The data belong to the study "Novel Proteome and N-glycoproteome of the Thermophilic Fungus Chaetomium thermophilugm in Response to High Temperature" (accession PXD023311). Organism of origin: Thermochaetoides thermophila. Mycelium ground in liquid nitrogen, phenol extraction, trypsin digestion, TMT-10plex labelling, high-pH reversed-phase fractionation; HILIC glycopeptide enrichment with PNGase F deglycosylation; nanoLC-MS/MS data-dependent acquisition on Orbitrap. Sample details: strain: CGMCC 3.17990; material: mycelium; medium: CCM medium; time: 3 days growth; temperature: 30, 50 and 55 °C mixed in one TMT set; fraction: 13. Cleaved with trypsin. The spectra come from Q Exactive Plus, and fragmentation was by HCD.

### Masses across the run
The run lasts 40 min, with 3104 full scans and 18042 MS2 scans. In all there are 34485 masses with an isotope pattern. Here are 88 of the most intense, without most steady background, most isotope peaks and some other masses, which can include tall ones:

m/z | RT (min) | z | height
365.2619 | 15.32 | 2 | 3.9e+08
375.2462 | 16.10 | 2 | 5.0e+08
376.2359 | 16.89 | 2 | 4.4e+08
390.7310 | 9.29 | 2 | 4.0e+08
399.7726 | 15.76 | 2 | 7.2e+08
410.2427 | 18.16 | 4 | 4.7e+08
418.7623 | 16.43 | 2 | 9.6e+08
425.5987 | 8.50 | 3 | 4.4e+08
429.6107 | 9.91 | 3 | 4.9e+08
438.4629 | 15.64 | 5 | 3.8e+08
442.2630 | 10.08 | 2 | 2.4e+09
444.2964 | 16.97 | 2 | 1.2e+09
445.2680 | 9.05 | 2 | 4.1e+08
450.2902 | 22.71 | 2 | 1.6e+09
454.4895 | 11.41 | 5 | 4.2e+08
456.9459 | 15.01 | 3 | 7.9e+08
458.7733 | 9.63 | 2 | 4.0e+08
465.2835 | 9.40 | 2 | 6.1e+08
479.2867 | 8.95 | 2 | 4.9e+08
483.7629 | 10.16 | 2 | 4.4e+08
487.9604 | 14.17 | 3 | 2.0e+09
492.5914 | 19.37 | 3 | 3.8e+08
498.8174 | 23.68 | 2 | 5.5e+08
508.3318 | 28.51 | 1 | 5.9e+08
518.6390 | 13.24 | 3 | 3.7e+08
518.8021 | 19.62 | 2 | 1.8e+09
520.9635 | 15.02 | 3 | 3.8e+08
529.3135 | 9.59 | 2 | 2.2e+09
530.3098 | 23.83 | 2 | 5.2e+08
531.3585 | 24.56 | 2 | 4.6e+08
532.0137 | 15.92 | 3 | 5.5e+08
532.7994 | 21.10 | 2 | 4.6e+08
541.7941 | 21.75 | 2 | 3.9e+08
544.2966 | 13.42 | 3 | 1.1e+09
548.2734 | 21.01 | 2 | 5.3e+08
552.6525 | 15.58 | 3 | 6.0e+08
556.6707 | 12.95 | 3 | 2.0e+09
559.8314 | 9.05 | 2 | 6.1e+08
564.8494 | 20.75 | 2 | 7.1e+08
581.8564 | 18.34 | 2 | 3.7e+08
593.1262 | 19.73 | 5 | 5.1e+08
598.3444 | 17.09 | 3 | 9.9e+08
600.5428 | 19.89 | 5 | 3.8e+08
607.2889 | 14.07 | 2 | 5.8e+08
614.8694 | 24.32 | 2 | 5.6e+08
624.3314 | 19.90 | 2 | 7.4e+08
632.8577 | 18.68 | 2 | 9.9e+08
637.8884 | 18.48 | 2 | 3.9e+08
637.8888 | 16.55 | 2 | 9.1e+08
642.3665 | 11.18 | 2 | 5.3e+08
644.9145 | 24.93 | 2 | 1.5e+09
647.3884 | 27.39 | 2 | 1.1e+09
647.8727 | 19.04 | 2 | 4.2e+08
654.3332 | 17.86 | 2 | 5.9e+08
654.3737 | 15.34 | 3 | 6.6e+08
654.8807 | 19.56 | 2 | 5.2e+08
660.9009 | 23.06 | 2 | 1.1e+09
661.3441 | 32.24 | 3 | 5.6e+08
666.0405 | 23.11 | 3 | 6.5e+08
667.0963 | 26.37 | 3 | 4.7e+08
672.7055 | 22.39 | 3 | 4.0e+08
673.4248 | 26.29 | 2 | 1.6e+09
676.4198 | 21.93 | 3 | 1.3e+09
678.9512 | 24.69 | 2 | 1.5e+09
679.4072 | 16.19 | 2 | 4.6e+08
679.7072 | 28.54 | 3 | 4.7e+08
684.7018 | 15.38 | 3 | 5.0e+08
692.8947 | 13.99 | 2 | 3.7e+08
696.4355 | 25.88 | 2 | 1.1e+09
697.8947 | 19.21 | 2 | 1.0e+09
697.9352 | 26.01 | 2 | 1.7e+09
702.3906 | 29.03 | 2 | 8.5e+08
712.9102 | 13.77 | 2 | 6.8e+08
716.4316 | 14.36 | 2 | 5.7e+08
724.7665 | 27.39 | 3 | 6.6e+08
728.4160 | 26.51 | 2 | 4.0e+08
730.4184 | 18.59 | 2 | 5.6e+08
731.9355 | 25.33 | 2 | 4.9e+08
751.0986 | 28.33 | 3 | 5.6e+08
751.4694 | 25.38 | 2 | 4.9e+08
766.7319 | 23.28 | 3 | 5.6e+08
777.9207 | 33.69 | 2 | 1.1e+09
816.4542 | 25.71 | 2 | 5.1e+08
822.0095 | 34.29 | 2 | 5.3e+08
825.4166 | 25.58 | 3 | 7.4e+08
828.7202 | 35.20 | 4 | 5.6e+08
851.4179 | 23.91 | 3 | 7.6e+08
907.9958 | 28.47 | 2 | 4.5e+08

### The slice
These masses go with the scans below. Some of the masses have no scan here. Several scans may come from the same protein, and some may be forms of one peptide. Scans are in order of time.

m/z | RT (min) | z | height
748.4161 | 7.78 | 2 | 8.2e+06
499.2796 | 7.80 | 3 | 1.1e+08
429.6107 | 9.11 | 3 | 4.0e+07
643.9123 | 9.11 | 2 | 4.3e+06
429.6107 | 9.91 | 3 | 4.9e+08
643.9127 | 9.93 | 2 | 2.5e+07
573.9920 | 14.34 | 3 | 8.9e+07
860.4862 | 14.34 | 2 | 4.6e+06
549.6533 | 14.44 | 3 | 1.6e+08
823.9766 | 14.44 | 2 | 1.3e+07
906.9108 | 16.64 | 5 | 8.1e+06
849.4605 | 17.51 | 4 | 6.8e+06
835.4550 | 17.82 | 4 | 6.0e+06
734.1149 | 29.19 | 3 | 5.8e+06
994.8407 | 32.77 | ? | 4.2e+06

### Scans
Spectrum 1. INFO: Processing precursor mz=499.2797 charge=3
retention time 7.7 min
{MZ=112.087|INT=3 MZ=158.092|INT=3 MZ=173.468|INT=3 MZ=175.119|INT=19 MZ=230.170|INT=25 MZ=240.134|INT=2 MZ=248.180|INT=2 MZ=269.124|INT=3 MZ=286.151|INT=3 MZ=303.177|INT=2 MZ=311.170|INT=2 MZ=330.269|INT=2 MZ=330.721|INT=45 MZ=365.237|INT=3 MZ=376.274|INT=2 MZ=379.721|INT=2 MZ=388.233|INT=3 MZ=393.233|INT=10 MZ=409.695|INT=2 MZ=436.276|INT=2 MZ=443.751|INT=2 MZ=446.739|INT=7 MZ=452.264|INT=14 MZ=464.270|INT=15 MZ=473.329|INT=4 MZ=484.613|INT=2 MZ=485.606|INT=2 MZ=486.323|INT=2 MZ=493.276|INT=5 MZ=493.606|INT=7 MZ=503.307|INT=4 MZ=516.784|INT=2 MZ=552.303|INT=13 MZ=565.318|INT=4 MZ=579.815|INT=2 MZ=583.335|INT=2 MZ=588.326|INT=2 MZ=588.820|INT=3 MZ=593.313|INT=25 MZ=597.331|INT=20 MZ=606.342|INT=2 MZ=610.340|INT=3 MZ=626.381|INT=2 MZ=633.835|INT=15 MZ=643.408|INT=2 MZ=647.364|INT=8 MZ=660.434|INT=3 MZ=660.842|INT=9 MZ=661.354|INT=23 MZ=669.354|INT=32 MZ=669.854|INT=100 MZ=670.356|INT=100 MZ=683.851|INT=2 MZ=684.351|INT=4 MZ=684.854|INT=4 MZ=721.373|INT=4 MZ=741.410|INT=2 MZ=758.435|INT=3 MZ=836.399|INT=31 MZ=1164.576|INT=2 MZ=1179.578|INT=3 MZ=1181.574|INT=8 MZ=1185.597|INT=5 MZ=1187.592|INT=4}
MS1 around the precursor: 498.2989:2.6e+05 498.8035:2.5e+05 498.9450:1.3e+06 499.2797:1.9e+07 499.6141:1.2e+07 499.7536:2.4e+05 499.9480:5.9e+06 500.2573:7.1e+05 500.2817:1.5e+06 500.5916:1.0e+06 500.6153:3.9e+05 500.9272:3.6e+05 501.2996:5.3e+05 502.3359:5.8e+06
Fragment matches: 175.119 y1 +R, 303.177 y2 +Q, 660.434 y3 +K[+229.1629], 330.721 y3^2, 388.233 y4^2 +D, 452.264 y5^2 +Q, 516.784 y6^2 +E, 552.303 y7^2 +A, 393.233 b1 +[+229.1629]-Y, 464.270 b2 +A, 593.313 b3 +E, 721.373 b4 +Q, 836.399 b5 +D, 597.331 b6^2 +K[+229.1629], 661.354 b7^2 +Q, 158.092 y1-NH3, 286.151 y2-NH3, 643.408 y3-NH3, 758.435 y4-NH3, 379.721 y4-NH3^2, 443.751 y5-NH3^2, 588.326 b6-H2O^2, 588.820 b6-NH3^2, 365.237 a1, 436.276 a2, 565.318 a3, 493.276 parent-H2O^3, 493.606 parent-NH3^3, 486.323 int(K[+229.1629]Q), 112.087 imm. R-NH3, 230.170 tag ion
Proposed sequence: [+229.1629]-YAEQDK[+229.1629]QR (very strong, 99%)
Source protein: Iron-sulfur cluster biogenesis chaperone, mitochondrial (CTHT_0033740, G0S5V3, Chaetomium thermophilum)

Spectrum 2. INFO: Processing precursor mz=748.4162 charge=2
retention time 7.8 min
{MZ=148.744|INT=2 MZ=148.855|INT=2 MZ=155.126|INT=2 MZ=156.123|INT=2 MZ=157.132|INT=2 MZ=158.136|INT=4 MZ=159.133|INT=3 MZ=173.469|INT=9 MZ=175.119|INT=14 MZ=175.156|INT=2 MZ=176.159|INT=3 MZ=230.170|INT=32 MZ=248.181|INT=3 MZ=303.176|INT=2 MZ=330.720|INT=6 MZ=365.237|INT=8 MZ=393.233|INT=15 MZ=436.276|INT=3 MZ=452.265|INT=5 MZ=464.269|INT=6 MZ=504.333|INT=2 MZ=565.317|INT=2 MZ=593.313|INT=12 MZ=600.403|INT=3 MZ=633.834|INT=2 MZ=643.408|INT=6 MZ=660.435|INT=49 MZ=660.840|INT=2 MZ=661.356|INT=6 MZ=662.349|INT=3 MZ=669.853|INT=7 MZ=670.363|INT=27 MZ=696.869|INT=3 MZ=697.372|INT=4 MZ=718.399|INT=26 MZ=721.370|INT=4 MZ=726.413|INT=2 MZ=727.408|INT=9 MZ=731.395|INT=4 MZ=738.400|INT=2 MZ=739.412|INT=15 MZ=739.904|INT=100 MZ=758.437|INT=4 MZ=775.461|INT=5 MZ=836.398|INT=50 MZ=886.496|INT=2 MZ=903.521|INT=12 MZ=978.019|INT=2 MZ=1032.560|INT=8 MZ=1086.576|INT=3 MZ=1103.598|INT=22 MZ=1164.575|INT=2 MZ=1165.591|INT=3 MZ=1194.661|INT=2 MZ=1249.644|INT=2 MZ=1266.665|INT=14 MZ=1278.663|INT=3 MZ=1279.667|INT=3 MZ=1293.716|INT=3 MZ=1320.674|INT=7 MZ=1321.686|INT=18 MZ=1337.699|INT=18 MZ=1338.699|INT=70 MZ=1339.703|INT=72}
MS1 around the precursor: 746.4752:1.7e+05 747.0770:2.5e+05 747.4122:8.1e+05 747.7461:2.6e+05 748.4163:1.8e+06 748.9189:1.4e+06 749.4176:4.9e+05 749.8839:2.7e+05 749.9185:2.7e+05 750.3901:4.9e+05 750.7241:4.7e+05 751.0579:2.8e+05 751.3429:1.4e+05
The same neutral mass as scan 1, in a different charge state and at about the same time. Recurring here: that scan's b3, b4, b5, b7^2, y1, y2, y3 and y5^2.
Fragment matches: 175.119 y1 +R, 303.176 y2 +Q, 660.435 y3 +K[+229.1629], 775.461 y4 +D, 903.521 y5 +Q, 452.265 y5^2, 1032.560 y6 +E, 1103.598 y7 +A, 393.233 b1 +[+229.1629]-Y, 464.269 b2 +A, 593.313 b3 +E, 721.370 b4 +Q, 836.398 b5 +D, 661.356 b7^2 +K[+229.1629]Q, 643.408 y3-NH3, 758.437 y4-NH3, 886.496 y5-NH3, 1086.576 y7-NH3, 365.237 a1, 436.276 a2, 565.317 a3, 739.412 parent-H2O^2, 739.904 parent-NH3^2, 230.170 tag ion
Proposed sequence: [+229.1629]-YAEQDK[+229.1629]QR (very strong, 99%)
Source protein: Iron-sulfur cluster biogenesis chaperone, mitochondrial (CTHT_0033740, G0S5V3, Chaetomium thermophilum)

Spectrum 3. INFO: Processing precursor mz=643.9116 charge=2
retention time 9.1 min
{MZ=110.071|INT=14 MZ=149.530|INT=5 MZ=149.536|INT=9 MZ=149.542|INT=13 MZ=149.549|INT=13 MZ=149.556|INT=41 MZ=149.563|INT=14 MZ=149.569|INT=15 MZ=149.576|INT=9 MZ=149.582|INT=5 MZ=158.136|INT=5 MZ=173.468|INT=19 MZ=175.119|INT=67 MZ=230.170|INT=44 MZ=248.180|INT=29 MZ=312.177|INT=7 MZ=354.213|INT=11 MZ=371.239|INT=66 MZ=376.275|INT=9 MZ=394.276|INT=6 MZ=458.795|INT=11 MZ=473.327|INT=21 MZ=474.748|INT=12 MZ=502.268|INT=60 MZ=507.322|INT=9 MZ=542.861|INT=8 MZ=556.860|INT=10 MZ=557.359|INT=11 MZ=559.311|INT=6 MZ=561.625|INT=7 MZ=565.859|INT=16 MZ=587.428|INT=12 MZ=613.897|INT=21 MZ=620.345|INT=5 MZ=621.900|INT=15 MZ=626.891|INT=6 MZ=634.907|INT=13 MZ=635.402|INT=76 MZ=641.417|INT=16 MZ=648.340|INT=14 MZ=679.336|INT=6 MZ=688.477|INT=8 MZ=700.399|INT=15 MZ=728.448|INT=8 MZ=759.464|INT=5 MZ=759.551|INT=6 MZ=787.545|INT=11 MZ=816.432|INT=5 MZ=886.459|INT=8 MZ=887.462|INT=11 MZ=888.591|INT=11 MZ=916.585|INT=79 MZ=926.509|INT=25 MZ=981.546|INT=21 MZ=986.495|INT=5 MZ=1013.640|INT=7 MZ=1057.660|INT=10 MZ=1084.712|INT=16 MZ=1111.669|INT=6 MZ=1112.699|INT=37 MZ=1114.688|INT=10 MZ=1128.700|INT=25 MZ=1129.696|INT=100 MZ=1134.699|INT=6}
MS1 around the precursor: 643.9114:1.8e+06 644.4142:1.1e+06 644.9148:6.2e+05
Fragment matches: 175.119 y1 +R, 371.239 y3 +PV, 700.399 y6 +TVE, 587.428 b1 +[+229.1629]-K[+229.1629], 688.477 b2 +T, 787.545 b3 +V, 916.585 b4 +E, 458.795 b4^2, 1013.640 b5 +P, 507.322 b5^2, 1112.699 b6 +V, 556.860 b6^2, 354.213 y3-NH3, 759.551 a3, 888.591 a4, 1084.712 a6, 634.907 parent-H2O^2, 635.402 parent-NH3^2, 230.170 tag ion, 557.359 b6^2 iso1
Proposed sequence: [+229.1629]-K[+229.1629]TVEPVR (strong, 95%)
Source protein: Iron-sulfur cluster biogenesis chaperone, mitochondrial (CTHT_0033740, G0S5V3, Chaetomium thermophilum)

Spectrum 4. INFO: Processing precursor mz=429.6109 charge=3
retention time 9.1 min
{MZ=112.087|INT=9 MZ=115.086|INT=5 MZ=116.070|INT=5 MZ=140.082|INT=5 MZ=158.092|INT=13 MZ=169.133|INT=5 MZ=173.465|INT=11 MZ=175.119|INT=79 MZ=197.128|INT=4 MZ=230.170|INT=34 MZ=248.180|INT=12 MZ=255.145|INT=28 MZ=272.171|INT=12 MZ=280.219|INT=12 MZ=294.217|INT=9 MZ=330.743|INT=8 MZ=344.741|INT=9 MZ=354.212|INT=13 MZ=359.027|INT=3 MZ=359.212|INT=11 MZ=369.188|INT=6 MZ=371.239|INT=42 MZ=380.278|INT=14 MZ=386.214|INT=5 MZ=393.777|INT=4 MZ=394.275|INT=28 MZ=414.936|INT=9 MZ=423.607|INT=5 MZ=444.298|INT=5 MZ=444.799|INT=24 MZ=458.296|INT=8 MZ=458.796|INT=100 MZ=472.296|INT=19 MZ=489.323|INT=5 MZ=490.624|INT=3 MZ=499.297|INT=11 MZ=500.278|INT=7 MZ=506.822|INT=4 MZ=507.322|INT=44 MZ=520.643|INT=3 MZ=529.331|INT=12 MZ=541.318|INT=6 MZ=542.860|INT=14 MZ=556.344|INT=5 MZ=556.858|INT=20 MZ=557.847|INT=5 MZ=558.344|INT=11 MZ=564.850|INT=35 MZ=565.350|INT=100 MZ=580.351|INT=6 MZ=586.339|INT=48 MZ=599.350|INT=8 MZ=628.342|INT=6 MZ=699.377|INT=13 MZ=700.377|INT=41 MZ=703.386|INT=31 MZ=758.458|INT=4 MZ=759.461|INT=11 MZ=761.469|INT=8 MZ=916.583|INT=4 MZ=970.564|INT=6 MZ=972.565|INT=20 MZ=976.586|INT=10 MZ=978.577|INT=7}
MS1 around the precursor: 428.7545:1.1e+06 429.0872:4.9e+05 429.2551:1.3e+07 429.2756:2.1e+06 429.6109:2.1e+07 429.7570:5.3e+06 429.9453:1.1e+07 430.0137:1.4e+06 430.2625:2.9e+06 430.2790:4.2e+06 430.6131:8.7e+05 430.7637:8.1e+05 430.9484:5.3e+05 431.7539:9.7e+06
The same neutral mass as scan 3, at another charge and at about the same time. Shared peaks include that scan's b4, b4^2, b5^2, b6^2, y1 and y3.
Fragment matches: 175.119 y1 +R, 371.239 y3 +PV, 500.278 y4 +E, 599.350 y5 +V, 294.217 b1^2 +[+229.1629]-K[+229.1629], 344.741 b2^2 +T, 394.275 b3^2 +V, 916.583 b4 +E, 458.796 b4^2, 507.322 b5^2 +P, 556.858 b6^2 +V, 158.092 y1-NH3, 354.212 y3-NH3, 423.607 parent-H2O^3, 112.087 imm. R-NH3, 230.170 tag ion
Proposed sequence: [+229.1629]-K[+229.1629]TVEPVR (very strong, 99%)
Source protein: Iron-sulfur cluster biogenesis chaperone, mitochondrial (CTHT_0033740, G0S5V3, Chaetomium thermophilum)

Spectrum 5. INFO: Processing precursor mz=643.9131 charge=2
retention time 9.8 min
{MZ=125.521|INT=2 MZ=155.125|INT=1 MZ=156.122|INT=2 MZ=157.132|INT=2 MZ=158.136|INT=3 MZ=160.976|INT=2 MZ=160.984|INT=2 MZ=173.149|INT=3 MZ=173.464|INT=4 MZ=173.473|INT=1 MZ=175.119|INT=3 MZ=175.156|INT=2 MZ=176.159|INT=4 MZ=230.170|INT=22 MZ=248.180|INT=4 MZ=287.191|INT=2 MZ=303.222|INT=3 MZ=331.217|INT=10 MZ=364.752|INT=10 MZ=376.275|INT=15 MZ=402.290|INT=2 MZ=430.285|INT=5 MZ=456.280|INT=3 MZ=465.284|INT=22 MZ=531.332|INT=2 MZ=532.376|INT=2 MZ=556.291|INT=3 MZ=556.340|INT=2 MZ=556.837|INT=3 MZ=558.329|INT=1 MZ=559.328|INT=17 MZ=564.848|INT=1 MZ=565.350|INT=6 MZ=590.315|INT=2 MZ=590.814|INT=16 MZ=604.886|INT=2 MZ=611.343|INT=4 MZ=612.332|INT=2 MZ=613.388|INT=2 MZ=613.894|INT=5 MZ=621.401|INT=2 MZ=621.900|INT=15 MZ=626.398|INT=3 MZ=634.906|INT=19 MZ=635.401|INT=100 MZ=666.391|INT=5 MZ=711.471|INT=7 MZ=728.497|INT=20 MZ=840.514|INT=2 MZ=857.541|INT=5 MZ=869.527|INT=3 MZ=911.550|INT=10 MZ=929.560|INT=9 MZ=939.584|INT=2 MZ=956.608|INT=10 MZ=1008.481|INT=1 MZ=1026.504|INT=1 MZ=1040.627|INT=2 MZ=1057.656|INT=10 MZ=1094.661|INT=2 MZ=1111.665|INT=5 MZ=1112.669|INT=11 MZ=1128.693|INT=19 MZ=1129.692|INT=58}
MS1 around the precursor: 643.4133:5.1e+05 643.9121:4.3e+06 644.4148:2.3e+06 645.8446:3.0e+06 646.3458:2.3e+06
Fragment matches: 376.275 y1 +K[+229.1629], 532.376 y2 +R, 728.497 y4 +PV, 364.752 y4^2, 857.541 y5 +E, 956.608 y6 +V, 331.217 b1 +[+229.1629]-T, 430.285 b2 +V, 559.328 b3 +E, 911.550 b6 +PVR, 456.280 b6^2, 711.471 y4-NH3, 840.514 y5-NH3, 939.584 y6-NH3, 303.222 a1, 402.290 a2, 531.332 a3, 634.906 parent-H2O^2, 635.401 parent-NH3^2, 230.170 tag ion
Proposed sequence: [+229.1629]-TVEPVRK[+229.1629] (very strong, 98%)
Source protein: Iron-sulfur cluster biogenesis chaperone, mitochondrial (CTHT_0033740, G0S5V3, Chaetomium thermophilum)

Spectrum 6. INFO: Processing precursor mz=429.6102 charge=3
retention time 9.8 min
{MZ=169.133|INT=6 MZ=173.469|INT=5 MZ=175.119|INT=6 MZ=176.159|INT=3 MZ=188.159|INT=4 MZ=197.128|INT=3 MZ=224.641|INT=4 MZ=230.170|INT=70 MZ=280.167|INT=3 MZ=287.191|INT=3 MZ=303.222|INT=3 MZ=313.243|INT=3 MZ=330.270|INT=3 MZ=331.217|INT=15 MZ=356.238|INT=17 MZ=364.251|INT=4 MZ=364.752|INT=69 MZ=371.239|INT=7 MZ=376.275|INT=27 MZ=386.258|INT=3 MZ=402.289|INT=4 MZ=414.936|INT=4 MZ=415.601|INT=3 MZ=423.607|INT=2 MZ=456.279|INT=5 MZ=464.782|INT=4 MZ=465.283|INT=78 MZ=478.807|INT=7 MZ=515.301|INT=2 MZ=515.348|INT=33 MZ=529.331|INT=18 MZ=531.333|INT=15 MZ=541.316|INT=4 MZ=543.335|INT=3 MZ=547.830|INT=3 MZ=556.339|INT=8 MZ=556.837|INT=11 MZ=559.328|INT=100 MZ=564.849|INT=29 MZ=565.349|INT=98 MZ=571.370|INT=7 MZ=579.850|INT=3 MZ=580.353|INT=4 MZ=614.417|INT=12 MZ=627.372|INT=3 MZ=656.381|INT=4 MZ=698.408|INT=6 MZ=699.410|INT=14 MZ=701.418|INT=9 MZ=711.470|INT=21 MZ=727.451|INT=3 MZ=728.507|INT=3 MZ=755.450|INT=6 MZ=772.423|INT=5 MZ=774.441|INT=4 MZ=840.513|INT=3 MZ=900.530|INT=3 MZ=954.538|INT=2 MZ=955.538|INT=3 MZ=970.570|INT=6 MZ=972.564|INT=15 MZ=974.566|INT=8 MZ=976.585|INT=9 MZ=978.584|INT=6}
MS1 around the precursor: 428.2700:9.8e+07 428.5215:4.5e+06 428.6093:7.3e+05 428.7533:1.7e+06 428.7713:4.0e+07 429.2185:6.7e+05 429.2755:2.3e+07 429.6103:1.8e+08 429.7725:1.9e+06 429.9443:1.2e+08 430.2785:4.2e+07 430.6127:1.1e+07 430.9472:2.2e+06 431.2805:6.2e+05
The same neutral mass as scan 5, at another charge and at about the same time. Recurring here: that scan's b1, b3, b6^2, y1 and y4^2.
Fragment matches: 376.275 y1 +K[+229.1629], 364.752 y4^2 +PVR, 478.807 y6^2 +VE, 331.217 b1 +[+229.1629]-T, 559.328 b3 +VE, 656.381 b4 +P, 755.450 b5 +V, 456.279 b6^2 +R, 515.348 y2-NH3, 614.417 y3-NH3, 711.470 y4-NH3, 356.238 y4-NH3^2, 840.513 y5-NH3, 541.316 b3-H2O, 303.222 a1, 402.289 a2, 531.333 a3, 727.451 a5, 423.607 parent-H2O^3, 169.133 int(PV-CO), 197.128 int(PV), 230.170 tag ion
Proposed sequence: [+229.1629]-TVEPVRK[+229.1629] (very strong, 98%)
Source protein: Iron-sulfur cluster biogenesis chaperone, mitochondrial (CTHT_0033740, G0S5V3, Chaetomium thermophilum)

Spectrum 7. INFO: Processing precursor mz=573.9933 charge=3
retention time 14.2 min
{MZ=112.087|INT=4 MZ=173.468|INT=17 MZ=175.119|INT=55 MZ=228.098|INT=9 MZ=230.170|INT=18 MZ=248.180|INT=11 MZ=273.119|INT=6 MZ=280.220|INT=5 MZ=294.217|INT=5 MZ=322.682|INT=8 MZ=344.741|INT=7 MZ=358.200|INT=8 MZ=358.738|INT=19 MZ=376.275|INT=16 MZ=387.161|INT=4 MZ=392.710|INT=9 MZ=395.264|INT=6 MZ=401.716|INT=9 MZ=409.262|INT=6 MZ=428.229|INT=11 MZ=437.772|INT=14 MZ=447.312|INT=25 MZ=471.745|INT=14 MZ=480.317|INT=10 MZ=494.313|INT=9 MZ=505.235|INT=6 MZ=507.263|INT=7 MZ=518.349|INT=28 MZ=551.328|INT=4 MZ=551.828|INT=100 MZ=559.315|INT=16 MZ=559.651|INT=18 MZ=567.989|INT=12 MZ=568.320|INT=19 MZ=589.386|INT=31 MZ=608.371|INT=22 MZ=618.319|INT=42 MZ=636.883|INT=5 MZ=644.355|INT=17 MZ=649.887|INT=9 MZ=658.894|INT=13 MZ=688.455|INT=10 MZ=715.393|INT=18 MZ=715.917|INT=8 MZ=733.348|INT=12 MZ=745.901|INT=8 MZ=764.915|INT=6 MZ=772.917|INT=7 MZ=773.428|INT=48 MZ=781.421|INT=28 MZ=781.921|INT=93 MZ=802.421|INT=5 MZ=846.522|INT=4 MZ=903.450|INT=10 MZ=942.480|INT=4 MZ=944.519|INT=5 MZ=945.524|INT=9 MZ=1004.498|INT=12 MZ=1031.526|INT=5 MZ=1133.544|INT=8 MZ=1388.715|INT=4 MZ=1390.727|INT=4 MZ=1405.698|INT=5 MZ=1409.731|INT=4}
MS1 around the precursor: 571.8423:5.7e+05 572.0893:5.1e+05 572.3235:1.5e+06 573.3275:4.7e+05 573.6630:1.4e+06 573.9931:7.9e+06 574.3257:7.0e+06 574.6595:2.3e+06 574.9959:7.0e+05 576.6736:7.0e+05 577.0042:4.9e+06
Fragment matches: 175.119 y1 +R, 505.235 y4 +TND, 618.319 y5 +L, 733.348 y6 +D, 903.450 y8 +GI, 1004.498 y9 +T, 1133.544 y10 +E, 294.217 b1^2 +[+229.1629]-K[+229.1629], 358.738 b2^2 +E, 409.262 b3^2 +T, 437.772 b4^2 +G, 494.313 b5^2 +I, 551.828 b6^2 +D, 608.371 b7^2 +L, 658.894 b8^2 +T, 715.917 b9^2 +N, 773.428 b10^2 +D, 273.119 y2-NH3, 387.161 y3-NH3, 649.887 b8-H2O^2, 764.915 b10-NH3^2, 567.989 parent-H2O^3, 568.320 parent-NH3^3, 112.087 imm. R-NH3, 230.170 tag ion
Proposed sequence: [+229.1629]-K[+229.1629]ETGIDLTNDR (very strong, 99%)
Source protein: Iron-sulfur cluster biogenesis chaperone, mitochondrial (CTHT_0033740, G0S5V3, Chaetomium thermophilum)
Likely also present: [+229.1629]-SAGAGAASASAVAAAK[+229.1629] [z=3] - 376.275 y1, 447.312 y2, 518.349 y3, 589.386 y4, 644.355 b6, 688.455 y5, 715.393 b7, 802.421 b8, 846.522 y7, 1031.526 b11

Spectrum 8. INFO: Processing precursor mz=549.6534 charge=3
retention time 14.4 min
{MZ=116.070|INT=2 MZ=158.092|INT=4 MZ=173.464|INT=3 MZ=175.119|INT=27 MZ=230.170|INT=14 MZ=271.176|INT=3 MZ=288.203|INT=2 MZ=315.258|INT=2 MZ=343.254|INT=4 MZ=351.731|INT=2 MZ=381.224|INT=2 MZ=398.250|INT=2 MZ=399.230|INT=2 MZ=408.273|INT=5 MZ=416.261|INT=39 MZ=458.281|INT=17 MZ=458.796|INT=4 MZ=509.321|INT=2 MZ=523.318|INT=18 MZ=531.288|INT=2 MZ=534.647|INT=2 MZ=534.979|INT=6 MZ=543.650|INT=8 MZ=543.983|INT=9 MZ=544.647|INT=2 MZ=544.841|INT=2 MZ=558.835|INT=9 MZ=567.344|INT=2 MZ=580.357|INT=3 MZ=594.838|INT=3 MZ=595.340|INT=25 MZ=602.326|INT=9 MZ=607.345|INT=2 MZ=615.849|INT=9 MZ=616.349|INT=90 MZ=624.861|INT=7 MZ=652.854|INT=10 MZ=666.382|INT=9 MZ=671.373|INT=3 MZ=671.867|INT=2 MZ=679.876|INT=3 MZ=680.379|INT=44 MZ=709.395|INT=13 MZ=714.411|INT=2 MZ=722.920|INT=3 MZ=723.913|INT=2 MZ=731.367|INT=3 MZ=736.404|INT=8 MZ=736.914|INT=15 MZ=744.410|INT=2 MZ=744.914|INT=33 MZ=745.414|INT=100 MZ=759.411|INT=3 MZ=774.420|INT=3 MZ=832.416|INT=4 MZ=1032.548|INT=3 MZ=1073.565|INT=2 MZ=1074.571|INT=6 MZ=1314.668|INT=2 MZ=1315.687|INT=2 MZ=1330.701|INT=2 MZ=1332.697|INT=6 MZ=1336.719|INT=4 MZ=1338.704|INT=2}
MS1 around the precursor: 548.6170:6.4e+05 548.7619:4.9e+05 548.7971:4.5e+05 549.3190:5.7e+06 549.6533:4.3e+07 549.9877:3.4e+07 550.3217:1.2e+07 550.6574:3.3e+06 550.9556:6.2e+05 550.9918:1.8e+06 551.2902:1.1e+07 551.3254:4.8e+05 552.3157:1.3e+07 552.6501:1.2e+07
Fragment matches: 175.119 y1 +R, 288.203 y2 +I, 416.261 y3 +Q, 531.288 y4 +D, 602.326 y5 +A, 731.367 y6 +E, 832.416 y7 +T, 595.340 y8^2 +K[+229.1629], 652.854 y9^2 +D, 343.254 b1 +[+229.1629]-L, 458.281 b2 +D, 408.273 b3^2 +K[+229.1629], 458.796 b4^2 +T, 523.318 b5^2 +E, 558.835 b6^2 +A, 616.349 b7^2 +D, 680.379 b8^2 +Q, 736.914 b9^2 +I, 158.092 y1-NH3, 271.176 y2-NH3, 398.250 y3-H2O, 607.345 b7-H2O^2, 671.373 b8-H2O^2, 671.867 b8-NH3^2, 315.258 a1, 543.650 parent-H2O^3, 543.983 parent-NH3^3, 230.170 tag ion
Proposed sequence: [+229.1629]-LDK[+229.1629]TEADQIR (very strong, 99%)
Source protein: Iron-sulfur cluster biogenesis chaperone, mitochondrial (CTHT_0033740, G0S5V3, Chaetomium thermophilum)

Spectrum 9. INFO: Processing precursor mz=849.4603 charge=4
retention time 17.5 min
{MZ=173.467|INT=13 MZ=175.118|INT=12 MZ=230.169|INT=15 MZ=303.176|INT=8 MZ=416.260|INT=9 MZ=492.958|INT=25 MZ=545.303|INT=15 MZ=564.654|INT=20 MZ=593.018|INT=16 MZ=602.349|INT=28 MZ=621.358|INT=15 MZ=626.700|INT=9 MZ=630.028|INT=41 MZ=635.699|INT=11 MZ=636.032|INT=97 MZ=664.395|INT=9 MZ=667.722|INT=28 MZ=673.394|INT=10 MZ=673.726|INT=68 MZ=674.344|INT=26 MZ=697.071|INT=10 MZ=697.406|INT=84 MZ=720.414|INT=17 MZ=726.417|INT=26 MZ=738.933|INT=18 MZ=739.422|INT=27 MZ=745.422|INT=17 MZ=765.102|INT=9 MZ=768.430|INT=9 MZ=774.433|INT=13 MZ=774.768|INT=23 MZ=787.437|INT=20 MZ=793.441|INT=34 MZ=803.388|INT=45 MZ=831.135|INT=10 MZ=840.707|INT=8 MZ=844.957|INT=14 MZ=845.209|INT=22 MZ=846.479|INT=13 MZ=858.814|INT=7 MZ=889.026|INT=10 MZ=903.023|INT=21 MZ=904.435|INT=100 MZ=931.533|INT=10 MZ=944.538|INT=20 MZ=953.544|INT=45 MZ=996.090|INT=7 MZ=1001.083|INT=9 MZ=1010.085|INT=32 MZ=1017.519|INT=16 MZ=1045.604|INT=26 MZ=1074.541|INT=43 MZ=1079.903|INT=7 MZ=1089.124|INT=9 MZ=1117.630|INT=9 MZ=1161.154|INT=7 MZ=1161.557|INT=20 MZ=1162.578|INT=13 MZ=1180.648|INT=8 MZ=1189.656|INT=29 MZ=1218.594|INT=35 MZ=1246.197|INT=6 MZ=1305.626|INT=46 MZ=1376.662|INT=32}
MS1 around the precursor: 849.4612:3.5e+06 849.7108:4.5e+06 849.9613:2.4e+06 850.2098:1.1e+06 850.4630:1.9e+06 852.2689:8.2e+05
Fragment matches: 175.118 y1 +R, 303.176 y2 +Q, 416.260 y3 +I, 545.303 y4 +E, 674.344 y5 +E, 803.388 y6 +E, 904.435 y7 +T, 1017.519 y8 +L, 1074.541 y9 +G, 1218.594 y11 +GS, 1305.626 y12 +S, 1376.662 y13 +A, 738.933 b7^2, 492.958 b7^3, 846.479 b9^2 +QS, 564.654 b9^3, 903.023 b10^2 +I, 602.349 b10^3, 953.544 b11^2 +T, 636.032 b11^3, 1010.085 b12^2 +I, 673.726 b12^3, 1045.604 b13^2 +A, 697.406 b13^3, 1089.124 b14^2 +S, 726.417 b14^3, 1117.630 b15^2 +G, 745.422 b15^3, 1161.154 b16^2 +S, 774.433 b16^3, 1189.656 b17^2 +G, 793.441 b17^3, 1246.197 b18^2 +L, 831.135 b18^3, 944.538 b11-H2O^2, 1001.083 b12-H2O^2, 1180.648 b17-H2O^2, 844.957 parent-H2O^4, 845.209 parent-NH3^4, 230.169 tag ion, 774.768 b16^3 iso1
Proposed sequence: [+229.1629]-D[+57.0215]K[+229.1629]STGK[+229.1629]DQSITIASGSGLTEEEIQR (very weak, 35%) / [+229.1629]-DK[+229.1629]STGK[+229.1629]D[+57.0215]QSITIASGSGLTEEEIQR (very weak, 35%) / something unlisted (very weak, 30%)
The peaks do not settle the modification site.
Source protein: Iron-sulfur cluster biogenesis chaperone, mitochondrial (CTHT_0033740, G0S5V3, Chaetomium thermophilum), if the peptide is right

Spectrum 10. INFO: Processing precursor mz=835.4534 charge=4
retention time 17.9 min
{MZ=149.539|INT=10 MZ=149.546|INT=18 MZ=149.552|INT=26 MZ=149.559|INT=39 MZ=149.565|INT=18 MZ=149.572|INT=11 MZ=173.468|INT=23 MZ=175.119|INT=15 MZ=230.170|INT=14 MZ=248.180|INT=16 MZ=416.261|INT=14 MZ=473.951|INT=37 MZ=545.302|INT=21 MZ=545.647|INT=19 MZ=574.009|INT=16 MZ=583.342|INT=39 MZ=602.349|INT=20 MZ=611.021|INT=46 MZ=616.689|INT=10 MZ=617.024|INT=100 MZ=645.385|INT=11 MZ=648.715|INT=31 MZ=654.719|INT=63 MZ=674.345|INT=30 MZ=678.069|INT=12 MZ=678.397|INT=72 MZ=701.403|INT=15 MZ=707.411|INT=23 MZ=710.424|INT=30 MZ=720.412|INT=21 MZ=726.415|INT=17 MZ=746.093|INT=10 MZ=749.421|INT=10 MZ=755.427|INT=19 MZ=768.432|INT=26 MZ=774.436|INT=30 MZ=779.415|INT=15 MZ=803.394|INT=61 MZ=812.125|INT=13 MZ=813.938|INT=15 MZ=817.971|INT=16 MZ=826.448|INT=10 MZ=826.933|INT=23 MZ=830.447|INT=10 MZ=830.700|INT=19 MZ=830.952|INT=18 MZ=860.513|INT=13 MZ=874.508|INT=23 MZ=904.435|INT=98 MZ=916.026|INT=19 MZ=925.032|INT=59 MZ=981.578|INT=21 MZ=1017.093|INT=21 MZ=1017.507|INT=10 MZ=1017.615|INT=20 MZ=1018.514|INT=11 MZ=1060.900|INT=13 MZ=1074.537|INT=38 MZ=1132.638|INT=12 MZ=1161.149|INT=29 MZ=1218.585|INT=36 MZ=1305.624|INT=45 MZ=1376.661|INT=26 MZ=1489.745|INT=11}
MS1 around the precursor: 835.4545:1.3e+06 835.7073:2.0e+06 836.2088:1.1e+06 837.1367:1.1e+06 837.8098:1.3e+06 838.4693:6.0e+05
Fragment matches: 175.119 y1 +R, 416.261 y3 +IQ, 545.302 y4 +E, 674.345 y5 +E, 803.394 y6 +E, 904.435 y7 +T, 1074.537 y9 +GL, 1218.585 y11 +GS, 1305.624 y12 +S, 1376.661 y13 +A, 1489.745 y14 +I, 710.424 b7^2, 473.951 b7^3, 817.971 b9^2 +QS, 545.647 b9^3, 874.508 b10^2 +I, 583.342 b10^3, 925.032 b11^2 +T, 617.024 b11^3, 981.578 b12^2 +I, 654.719 b12^3, 1017.093 b13^2 +A, 678.397 b13^3, 707.411 b14^3 +S, 726.415 b15^3 +G, 1132.638 b16^2 +S, 755.427 b16^3, 1161.149 b17^2 +G, 774.436 b17^3, 812.125 b18^3 +L, 916.026 b11-H2O^2, 830.700 parent-H2O^4, 830.952 parent-NH3^4, 230.170 tag ion
Proposed sequence: [+229.1629]-DK[+229.1629]STGK[+229.1629]DQSITIASGSGLTEEEIQR isolated at M+1 (very strong, 99%)
Source protein: Iron-sulfur cluster biogenesis chaperone, mitochondrial (CTHT_0033740, G0S5V3, Chaetomium thermophilum)

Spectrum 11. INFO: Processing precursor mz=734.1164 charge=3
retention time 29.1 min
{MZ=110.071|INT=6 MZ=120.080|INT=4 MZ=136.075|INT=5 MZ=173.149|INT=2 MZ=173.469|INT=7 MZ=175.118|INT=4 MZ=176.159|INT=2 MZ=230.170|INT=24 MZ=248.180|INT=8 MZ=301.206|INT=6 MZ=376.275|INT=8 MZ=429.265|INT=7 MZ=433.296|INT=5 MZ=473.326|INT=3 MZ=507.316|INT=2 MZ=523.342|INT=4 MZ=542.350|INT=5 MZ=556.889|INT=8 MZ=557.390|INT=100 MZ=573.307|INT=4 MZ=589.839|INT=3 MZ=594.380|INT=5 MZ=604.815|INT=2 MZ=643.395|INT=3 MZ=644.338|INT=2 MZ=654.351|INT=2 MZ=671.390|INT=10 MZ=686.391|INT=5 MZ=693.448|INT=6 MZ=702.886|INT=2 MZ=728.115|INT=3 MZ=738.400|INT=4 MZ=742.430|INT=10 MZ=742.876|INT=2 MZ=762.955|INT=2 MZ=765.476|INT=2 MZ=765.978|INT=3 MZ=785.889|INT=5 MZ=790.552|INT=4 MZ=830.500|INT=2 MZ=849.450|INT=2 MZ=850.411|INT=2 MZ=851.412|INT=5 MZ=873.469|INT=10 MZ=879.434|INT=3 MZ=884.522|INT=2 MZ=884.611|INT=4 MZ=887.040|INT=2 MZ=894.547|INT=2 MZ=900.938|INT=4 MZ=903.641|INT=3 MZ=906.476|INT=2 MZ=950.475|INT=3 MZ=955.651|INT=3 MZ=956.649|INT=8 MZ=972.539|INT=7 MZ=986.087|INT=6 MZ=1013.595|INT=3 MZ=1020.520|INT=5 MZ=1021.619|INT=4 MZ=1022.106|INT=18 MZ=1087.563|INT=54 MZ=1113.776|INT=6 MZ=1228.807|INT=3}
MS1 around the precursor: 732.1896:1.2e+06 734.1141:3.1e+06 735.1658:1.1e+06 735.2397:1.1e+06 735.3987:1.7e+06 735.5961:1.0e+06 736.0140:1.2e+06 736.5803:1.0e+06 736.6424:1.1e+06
Fragment matches: none
Proposed sequence: not identified

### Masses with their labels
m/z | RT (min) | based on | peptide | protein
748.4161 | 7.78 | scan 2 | [+229.1629]-YAEQDK[+229.1629]QR | Iron-sulfur cluster biogenesis chaperone, mitochondrial (G0S5V3)
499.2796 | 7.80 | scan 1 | [+229.1629]-YAEQDK[+229.1629]QR | Iron-sulfur cluster biogenesis chaperone, mitochondrial (G0S5V3)
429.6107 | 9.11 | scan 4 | [+229.1629]-K[+229.1629]TVEPVR | Iron-sulfur cluster biogenesis chaperone, mitochondrial (G0S5V3)
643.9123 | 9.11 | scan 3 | [+229.1629]-K[+229.1629]TVEPVR | Iron-sulfur cluster biogenesis chaperone, mitochondrial (G0S5V3)
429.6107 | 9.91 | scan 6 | [+229.1629]-TVEPVRK[+229.1629] | Iron-sulfur cluster biogenesis chaperone, mitochondrial (G0S5V3)
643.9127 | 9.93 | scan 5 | [+229.1629]-TVEPVRK[+229.1629] | Iron-sulfur cluster biogenesis chaperone, mitochondrial (G0S5V3)
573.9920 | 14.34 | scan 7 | [+229.1629]-K[+229.1629]ETGIDLTNDR | Iron-sulfur cluster biogenesis chaperone, mitochondrial (G0S5V3)
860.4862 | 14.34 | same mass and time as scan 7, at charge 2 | [+229.1629]-K[+229.1629]ETGIDLTNDR | Iron-sulfur cluster biogenesis chaperone, mitochondrial (G0S5V3)
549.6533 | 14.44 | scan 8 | [+229.1629]-LDK[+229.1629]TEADQIR | Iron-sulfur cluster biogenesis chaperone, mitochondrial (G0S5V3)
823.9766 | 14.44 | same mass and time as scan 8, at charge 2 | [+229.1629]-LDK[+229.1629]TEADQIR | Iron-sulfur cluster biogenesis chaperone, mitochondrial (G0S5V3)
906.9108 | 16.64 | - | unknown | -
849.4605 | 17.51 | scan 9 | [+229.1629]-D[+57.0215]K[+229.1629]STGK[+229.1629]DQSITIASGSGLTEEEIQR (only a guess) | Iron-sulfur cluster biogenesis chaperone, mitochondrial (G0S5V3), if the peptide is right
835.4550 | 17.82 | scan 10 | [+229.1629]-DK[+229.1629]STGK[+229.1629]DQSITIASGSGLTEEEIQR isolated at M+1 | Iron-sulfur cluster biogenesis chaperone, mitochondrial (G0S5V3)
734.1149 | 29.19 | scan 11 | unknown | -
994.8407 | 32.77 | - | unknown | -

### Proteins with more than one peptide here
- Scans 1, 2, 3, 4, 5, 6, 7, 8 and 10: 6 peptides of Iron-sulfur cluster biogenesis chaperone, mitochondrial (CTHT_0033740, G0S5V3, Chaetomium thermophilum). These scans cover residues 280-290, 349-356, 524-548, 556-563 and 591-600 of its 663 residues. Scan 9 may belong here too.